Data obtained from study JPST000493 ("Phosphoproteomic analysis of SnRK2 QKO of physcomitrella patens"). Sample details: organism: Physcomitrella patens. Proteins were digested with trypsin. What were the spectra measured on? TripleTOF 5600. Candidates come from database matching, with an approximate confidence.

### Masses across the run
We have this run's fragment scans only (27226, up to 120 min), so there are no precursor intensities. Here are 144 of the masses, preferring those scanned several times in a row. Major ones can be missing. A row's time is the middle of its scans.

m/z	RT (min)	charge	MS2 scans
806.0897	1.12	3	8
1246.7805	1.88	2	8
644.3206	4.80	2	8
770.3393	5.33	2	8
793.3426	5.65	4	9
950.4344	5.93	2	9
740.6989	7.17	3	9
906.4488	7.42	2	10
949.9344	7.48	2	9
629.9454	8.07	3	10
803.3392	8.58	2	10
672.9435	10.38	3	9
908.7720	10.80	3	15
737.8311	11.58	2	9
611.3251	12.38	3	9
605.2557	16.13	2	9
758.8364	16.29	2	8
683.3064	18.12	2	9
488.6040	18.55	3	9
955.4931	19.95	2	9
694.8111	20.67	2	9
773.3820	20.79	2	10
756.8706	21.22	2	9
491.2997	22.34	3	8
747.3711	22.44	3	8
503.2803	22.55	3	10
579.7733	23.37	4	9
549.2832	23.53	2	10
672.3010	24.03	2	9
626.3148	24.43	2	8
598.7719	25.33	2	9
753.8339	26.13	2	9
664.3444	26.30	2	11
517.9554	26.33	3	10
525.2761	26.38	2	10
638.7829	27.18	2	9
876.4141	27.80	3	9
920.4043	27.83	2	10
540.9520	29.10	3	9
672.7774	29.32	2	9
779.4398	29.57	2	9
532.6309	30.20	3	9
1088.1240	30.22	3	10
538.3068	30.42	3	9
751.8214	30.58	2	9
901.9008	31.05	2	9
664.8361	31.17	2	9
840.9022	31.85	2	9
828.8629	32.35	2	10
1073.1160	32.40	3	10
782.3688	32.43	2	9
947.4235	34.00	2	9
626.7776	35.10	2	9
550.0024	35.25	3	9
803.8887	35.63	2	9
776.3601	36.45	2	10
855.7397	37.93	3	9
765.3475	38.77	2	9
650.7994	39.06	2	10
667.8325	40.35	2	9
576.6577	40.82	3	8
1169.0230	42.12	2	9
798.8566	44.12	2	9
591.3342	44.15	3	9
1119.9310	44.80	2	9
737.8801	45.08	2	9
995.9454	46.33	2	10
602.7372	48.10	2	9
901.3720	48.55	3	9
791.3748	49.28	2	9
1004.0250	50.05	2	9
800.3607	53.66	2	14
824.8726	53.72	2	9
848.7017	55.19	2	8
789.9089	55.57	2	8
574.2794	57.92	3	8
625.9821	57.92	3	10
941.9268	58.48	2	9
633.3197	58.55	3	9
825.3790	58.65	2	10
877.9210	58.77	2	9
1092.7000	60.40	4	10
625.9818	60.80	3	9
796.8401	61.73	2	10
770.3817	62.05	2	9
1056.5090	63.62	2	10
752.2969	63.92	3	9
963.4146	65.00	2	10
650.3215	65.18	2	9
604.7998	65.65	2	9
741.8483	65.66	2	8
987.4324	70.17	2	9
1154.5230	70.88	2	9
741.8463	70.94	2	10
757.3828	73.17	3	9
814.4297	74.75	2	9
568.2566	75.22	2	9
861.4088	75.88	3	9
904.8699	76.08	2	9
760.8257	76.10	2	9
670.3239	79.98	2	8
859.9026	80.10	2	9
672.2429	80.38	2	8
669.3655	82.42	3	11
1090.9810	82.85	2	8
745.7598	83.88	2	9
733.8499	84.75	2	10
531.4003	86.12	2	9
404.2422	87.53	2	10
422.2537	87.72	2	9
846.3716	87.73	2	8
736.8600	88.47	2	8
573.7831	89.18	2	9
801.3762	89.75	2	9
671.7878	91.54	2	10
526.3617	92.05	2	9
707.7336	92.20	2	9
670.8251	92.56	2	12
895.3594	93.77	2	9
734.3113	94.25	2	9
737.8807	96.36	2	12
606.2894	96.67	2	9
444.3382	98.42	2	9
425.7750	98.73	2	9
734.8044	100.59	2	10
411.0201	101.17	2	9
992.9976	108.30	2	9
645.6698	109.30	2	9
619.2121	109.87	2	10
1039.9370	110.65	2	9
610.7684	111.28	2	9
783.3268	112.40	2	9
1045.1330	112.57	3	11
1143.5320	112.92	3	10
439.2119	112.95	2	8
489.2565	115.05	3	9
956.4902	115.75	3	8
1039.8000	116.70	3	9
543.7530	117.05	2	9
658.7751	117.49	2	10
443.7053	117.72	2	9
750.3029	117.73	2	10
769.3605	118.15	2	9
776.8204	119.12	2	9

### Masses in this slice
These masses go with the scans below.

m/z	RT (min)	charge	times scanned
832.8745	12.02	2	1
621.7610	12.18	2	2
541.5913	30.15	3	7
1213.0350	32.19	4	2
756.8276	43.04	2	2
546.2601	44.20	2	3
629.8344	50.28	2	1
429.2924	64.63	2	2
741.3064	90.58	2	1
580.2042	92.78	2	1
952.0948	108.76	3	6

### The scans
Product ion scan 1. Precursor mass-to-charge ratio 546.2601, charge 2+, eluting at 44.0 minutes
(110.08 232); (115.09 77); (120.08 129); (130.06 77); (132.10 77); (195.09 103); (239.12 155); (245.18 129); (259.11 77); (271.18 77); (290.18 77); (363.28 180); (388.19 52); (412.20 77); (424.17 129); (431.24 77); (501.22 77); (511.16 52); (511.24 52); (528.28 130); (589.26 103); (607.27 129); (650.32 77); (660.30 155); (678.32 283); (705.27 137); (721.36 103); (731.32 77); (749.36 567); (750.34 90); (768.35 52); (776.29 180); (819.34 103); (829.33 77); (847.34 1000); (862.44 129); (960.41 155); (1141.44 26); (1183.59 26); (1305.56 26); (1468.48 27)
Top candidate: HTLS[Phospho]ADAAIL - 0.98
Ion assignments: 132.10 (y1) | 239.12 (b2) | 245.18 (y2) | 424.17 (b8^2+) | 607.27 (b6-H3PO4) | 678.32 (b7-H3PO4) | 705.27 (b6) | 749.36 (b8-H3PO4) | 776.29 (b7) | 829.33 (b8-H2O) | 847.34 (b8) | 862.44 (b9-H3PO4) | 960.41 (b9)

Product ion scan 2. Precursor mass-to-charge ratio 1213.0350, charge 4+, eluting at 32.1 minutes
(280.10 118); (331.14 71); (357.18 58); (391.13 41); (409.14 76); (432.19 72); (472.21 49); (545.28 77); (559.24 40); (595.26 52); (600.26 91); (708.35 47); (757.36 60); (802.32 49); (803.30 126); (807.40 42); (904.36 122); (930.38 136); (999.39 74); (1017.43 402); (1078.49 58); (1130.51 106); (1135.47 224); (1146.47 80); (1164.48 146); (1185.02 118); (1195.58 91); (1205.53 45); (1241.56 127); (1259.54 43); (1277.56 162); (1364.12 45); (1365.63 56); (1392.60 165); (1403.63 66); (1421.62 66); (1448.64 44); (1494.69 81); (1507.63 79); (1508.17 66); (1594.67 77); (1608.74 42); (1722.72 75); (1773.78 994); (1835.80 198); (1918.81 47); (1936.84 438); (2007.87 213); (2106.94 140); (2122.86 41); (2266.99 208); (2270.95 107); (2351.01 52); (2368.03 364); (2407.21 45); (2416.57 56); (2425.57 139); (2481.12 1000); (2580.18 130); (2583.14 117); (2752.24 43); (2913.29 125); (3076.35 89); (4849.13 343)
Top candidate: AGEVDQSDQSFLDDSQIDDGFVLTC[Carbamidomethyl]VAYPASDC[Carbamidomethyl]IILTHQEENM[Oxidation] - 0.90
Ion assignments: 280.10 (y2) | 357.18 (b4) | 391.13 (y3-H2O) | 409.14 (y3) | 432.19 (int TC[Carbamidomethyl]VA) | 472.21 (b5) | 600.26 (b6) | 802.32 (b8) | 803.30 (y6) | 904.36 (y7) | 930.38 (b9) | 999.39 (b10-H2O) | 1017.43 (b10) | 1130.51 (y9) | 1146.47 (b11-H2O) | 1164.48 (b11) | 1259.54 (b12-H2O) | 1277.56 (b12) | 1364.12 (y23^2+) | 1392.60 (b13) | 1403.63 (y11) | 1507.63 (b14) | 1594.67 (b15) | 1722.72 (b16) | 1773.78 (y15) | 1835.80 (b17) | 1918.81 (y16-H2O) | 1936.84 (y16) | 2007.87 (y17) | 2106.94 (y18) | 2122.86 (b20) | 2266.99 (y19) | 2351.01 (b22-H2O) | 2368.03 (y20) | 2481.12 (y21) | 2580.18 (y22) | 2583.14 (b24) | 2913.29 (b27) | 3076.35 (b28) | 4849.13 (p)

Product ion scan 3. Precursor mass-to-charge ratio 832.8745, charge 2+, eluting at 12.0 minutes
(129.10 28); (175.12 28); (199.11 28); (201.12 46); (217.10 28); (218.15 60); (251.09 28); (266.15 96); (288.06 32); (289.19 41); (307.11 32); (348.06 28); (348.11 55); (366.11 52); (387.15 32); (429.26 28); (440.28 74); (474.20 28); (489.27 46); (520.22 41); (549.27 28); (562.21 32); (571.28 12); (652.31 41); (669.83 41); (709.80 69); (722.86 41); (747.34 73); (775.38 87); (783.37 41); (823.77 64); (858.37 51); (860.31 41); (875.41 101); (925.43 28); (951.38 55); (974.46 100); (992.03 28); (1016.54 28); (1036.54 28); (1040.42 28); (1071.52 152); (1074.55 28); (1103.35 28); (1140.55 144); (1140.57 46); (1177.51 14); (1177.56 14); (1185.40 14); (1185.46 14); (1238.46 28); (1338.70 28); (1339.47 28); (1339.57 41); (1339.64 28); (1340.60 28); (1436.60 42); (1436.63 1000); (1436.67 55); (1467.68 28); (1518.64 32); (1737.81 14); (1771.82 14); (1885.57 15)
Top candidate: DIPTS[Phospho]PVQEEAEAAK - 0.95
Ion assignments: 129.10 (y1-H2O) | 199.11 (int PT) | 201.12 (a2) | 218.15 (y2) | 289.19 (y3) | 366.11 (int PTS[Phospho]) | 387.15 (int QEE) | 489.27 (y5) | 669.83 (y13-H3PO4^2+) | 709.80 (y13-H2O^2+) | 747.34 (y7) | 858.37 (y8-NH3) | 875.41 (y8) | 1071.52 (y10) | 1140.55 (y11-H3PO4) | 1339.57 (y12) | 1436.63 (y13) | 1518.64 (b14)

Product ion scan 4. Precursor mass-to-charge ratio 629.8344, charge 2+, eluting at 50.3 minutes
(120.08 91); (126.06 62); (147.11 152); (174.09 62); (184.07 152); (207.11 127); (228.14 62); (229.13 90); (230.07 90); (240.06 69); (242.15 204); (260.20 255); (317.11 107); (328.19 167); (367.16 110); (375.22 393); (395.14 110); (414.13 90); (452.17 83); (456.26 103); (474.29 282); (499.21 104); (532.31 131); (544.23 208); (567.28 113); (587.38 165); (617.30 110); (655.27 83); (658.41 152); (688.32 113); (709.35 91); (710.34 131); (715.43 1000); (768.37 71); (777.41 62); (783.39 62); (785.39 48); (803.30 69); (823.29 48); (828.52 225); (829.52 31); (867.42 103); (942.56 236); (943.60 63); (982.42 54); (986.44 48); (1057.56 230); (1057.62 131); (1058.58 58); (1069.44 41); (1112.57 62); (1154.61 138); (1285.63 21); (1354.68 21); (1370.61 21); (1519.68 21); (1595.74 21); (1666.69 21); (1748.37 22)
Top candidate: NSDNLGAIVDLK - 0.99
Ion assignments: 147.11 (y1) | 174.09 (a2) | 184.07 (b2-H2O) | 230.07 (int DN) | 242.15 (int LGA) | 260.20 (y2) | 317.11 (b3) | 328.19 (int IVD) | 375.22 (y3) | 414.13 (b4-NH3) | 474.29 (y4) | 544.23 (b5) | 587.38 (y5) | 655.27 (b7-NH3) | 658.41 (y6) | 715.43 (y7) | 785.39 (b8) | 828.52 (y8) | 867.42 (b9-NH3) | 942.56 (y9) | 1112.57 (b11)

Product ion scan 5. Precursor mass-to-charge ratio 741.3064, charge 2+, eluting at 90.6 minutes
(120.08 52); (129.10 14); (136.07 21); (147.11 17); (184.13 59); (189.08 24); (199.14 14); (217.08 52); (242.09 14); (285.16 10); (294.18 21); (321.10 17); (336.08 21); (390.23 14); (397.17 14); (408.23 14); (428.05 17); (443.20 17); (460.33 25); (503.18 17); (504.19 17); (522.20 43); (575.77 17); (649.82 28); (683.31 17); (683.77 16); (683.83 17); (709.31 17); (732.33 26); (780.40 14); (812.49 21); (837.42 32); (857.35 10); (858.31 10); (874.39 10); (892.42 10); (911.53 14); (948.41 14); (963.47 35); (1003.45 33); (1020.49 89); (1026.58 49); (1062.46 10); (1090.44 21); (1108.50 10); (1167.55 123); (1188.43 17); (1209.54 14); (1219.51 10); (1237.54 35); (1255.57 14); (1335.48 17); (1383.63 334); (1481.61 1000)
Top candidate: SEFGGS[Phospho]GRSENFK - 0.99
Ion assignments: 120.08 (F immonium) | 129.10 (y1-H2O) | 147.11 (y1) | 189.08 (a2) | 217.08 (b2) | 294.18 (y2) | 780.40 (y6) | 837.42 (y7) | 858.31 (b8) | 963.47 (y9-H3PO4) | 1020.49 (y10-H3PO4) | 1090.44 (b11-H3PO4) | 1167.55 (y11-H3PO4) | 1188.43 (b11) | 1335.48 (b12)

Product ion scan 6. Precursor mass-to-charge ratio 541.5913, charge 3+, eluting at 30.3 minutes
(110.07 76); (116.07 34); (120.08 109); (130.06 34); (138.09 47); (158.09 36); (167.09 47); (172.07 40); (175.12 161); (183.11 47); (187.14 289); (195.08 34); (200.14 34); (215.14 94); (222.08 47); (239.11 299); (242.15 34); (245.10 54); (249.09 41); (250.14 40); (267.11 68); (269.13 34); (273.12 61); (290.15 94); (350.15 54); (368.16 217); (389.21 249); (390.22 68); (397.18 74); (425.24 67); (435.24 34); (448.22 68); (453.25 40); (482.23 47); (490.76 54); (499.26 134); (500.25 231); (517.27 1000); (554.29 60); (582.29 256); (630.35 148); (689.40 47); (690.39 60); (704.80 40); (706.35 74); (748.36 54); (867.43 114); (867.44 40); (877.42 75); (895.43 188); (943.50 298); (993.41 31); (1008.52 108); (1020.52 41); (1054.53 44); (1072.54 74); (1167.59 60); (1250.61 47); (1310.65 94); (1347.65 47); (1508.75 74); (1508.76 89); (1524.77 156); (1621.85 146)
Top candidate: TLTHEPS[Phospho]FIQVDR - 0.99
Ion assignments: 110.07 (H immonium) | 120.08 (F immonium) | 158.09 (y1-NH3) | 175.12 (y1) | 187.14 (a2) | 215.14 (b2) | 239.11 (int TH) | 273.12 (y2-NH3) | 290.15 (y2) | 350.15 (int THE-H2O) | 368.16 (int THE) | 389.21 (y3) | 435.24 (b4-H2O) | 448.22 (b8-H3PO4^2+) | 453.25 (b4) | 499.26 (y4-H2O) | 500.25 (y4-NH3) | 517.27 (y4) | 554.29 (a5) | 582.29 (b5) | 630.35 (y5) | 704.80 (y11^2+) | 748.36 (b7-H3PO4) | 895.43 (b8-H3PO4) | 943.50 (y8-H3PO4) | 993.41 (b8) | 1008.52 (b9-H3PO4) | 1072.54 (y9-H3PO4) | 1310.65 (y11-H3PO4)

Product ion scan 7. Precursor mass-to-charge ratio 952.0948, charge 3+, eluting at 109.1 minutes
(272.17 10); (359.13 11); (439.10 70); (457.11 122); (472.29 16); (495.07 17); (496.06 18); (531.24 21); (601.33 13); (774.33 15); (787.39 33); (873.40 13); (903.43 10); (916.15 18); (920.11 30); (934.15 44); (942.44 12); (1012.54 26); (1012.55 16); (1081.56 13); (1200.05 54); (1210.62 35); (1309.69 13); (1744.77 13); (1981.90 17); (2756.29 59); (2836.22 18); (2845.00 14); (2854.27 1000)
Top candidate: KSEADNEVNETTEVES[Phospho]PKGEEISPR - 0.90
Ion assignments: 272.17 (y2) | 472.29 (y4) | 531.24 (b5) | 601.33 (y5) | 774.33 (b7) | 787.39 (y7) | 873.40 (b8) | 942.44 (y17-H3PO4^2+) | 1012.54 (y9) | 1081.56 (y10-H3PO4) | 1210.62 (y11-H3PO4) | 1309.69 (y12-H3PO4) | 1744.77 (b16-H3PO4) | 1981.90 (y17) | 2854.27 (p)

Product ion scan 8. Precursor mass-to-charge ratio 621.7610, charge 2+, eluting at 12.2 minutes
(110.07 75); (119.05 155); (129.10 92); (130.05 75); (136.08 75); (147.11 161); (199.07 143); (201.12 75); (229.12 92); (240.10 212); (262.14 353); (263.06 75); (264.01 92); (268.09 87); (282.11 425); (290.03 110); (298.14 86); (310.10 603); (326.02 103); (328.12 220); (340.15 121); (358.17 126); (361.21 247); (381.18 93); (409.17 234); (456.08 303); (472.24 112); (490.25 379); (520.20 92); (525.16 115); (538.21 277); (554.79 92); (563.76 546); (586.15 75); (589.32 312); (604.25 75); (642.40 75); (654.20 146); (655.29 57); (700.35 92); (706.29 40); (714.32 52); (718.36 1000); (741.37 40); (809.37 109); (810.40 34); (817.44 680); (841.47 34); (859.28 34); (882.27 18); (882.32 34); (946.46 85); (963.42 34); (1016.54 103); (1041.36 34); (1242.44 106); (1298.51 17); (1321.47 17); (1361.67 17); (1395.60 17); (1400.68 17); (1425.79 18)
Top candidate: [Acetyl]-SS[Phospho]EVEVEVDK - 0.65 / [Acetyl]-S[Phospho]SEVEVEVDK - 0.35
These differ only in where the modification sits.
Ion assignments (top candidate): 130.05 (b1) | 147.11 (y1) | 199.07 (b2-H3PO4) | 201.12 (int EV-CO) | 229.12 (int EV) | 262.14 (y2) | 328.12 (b3-H3PO4) | 361.21 (y3) | 472.24 (y4-H2O) | 490.25 (y4) | 525.16 (b4) | 589.32 (y5) | 654.20 (b5) | 655.29 (b6-H3PO4) | 700.35 (y6-H2O) | 718.36 (y6) | 817.44 (y7) | 882.32 (b7) | 946.46 (y8)

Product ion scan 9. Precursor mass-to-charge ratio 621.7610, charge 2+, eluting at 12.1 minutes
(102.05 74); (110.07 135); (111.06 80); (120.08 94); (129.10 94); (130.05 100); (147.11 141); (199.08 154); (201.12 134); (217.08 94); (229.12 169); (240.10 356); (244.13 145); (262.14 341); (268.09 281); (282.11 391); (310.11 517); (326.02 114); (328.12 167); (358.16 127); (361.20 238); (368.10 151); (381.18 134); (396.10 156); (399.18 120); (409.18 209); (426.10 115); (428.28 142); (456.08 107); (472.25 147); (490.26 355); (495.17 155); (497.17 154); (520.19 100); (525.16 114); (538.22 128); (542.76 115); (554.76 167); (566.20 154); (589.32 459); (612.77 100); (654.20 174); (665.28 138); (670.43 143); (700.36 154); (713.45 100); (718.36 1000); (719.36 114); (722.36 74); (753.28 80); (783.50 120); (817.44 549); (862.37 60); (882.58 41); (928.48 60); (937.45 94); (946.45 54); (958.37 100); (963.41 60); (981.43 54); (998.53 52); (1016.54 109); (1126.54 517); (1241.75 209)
Top candidate: [Acetyl]-SS[Phospho]EVEVEVDK - 0.75 / [Acetyl]-S[Phospho]SEVEVEVDK - 0.20
These differ only in where the modification sits.
Ion assignments (top candidate): 102.05 (a1) | 129.10 (y1-H2O) | 130.05 (b1) | 147.11 (y1) | 244.13 (y2-H2O) | 262.14 (y2) | 328.12 (b3-H3PO4) | 358.16 (int EVE) | 361.20 (y3) | 472.25 (y4-H2O) | 490.26 (y4) | 497.17 (a4) | 525.16 (b4) | 589.32 (y5) | 654.20 (b5) | 700.36 (y6-H2O) | 718.36 (y6) | 753.28 (b6) | 817.44 (y7) | 928.48 (y8-H2O) | 946.45 (y8)

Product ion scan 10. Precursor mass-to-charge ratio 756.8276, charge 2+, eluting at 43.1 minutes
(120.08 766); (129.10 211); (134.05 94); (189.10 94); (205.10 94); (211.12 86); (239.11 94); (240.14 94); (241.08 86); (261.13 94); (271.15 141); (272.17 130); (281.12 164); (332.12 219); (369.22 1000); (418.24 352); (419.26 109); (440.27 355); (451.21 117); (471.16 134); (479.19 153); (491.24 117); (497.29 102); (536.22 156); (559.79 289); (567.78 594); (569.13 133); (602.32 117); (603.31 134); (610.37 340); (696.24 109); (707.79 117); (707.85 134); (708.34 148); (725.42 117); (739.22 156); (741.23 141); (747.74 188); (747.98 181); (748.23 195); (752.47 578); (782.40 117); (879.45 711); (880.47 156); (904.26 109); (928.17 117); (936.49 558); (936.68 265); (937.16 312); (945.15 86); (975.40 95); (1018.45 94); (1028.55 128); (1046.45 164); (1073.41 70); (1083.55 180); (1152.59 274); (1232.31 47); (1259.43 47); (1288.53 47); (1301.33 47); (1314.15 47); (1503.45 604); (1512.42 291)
Top candidate: FDS[Phospho]FGPGDAVAPPR - 0.99
Ion assignments: 120.08 (F immonium) | 272.17 (y2) | 332.12 (b3-H3PO4) | 369.22 (y3) | 440.27 (y4) | 479.19 (b4-H3PO4) | 536.22 (b5-H3PO4) | 610.37 (y6) | 707.85 (p-H3PO4^2+) | 782.40 (y8) | 879.45 (y9) | 936.49 (y10) | 1046.45 (b11-H3PO4) | 1073.41 (b10) | 1083.55 (y11) | 1152.59 (y12-H3PO4)

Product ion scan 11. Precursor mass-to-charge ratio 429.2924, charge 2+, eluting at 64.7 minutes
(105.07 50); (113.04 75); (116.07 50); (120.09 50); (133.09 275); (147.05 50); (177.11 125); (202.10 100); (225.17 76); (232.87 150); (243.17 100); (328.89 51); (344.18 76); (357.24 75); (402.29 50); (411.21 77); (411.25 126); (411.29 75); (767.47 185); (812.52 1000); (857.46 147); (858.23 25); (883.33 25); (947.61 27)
Top candidate: not identified

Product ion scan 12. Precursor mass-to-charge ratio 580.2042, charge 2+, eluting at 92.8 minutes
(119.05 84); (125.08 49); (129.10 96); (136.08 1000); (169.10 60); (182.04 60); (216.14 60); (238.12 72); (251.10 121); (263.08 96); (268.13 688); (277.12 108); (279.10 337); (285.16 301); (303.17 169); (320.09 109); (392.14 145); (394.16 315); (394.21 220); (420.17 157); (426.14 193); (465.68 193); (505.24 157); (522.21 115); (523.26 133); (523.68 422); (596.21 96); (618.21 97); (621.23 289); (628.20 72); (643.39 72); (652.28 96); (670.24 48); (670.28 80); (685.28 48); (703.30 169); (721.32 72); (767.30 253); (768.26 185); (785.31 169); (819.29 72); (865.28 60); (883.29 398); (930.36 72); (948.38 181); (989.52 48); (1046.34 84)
Top candidate: [Acetyl]-AYDM[Oxidation]GYSS[Phospho]K - 0.80 / [Acetyl]-AYDM[Oxidation]GYS[Phospho]SK - 0.15
These differ only in where the modification sits.
Ion assignments (top candidate): 129.10 (y1-H2O) | 136.08 (Y immonium) | 251.10 (int YS) | 277.12 (b2) | 279.10 (int YD) | 303.17 (y3-H3PO4) | 392.14 (b3) | 426.14 (int YDM[Oxidation]) | 523.26 (y5-H3PO4) | 523.68 (y8^2+) | 596.21 (b5) | 621.23 (y5) | 670.28 (y6-H3PO4) | 768.26 (y6) | 785.31 (y7-H3PO4) | 819.29 (y7-CH4SO) | 865.28 (y7-H2O) | 883.29 (y7) | 948.38 (y8-H3PO4) | 1046.34 (y8)

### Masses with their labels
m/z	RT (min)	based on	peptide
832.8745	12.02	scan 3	DIPTS[Phospho]PVQEEAEAAK
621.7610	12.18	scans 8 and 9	[Acetyl]-SS[Phospho]EVEVEVDK (site uncertain)
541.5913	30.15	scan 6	TLTHEPS[Phospho]FIQVDR
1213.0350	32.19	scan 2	AGEVDQSDQSFLDDSQIDDGFVLTC[Carbamidomethyl]VAYPASDC[Carbamidomethyl]IILTHQEENM[Oxidation]
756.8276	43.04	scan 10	FDS[Phospho]FGPGDAVAPPR
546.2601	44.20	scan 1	HTLS[Phospho]ADAAIL
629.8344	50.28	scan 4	NSDNLGAIVDLK
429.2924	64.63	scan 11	unknown
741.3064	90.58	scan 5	SEFGGS[Phospho]GRSENFK
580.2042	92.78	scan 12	[Acetyl]-AYDM[Oxidation]GYSS[Phospho]K (site uncertain)
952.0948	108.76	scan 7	KSEADNEVNETTEVES[Phospho]PKGEEISPR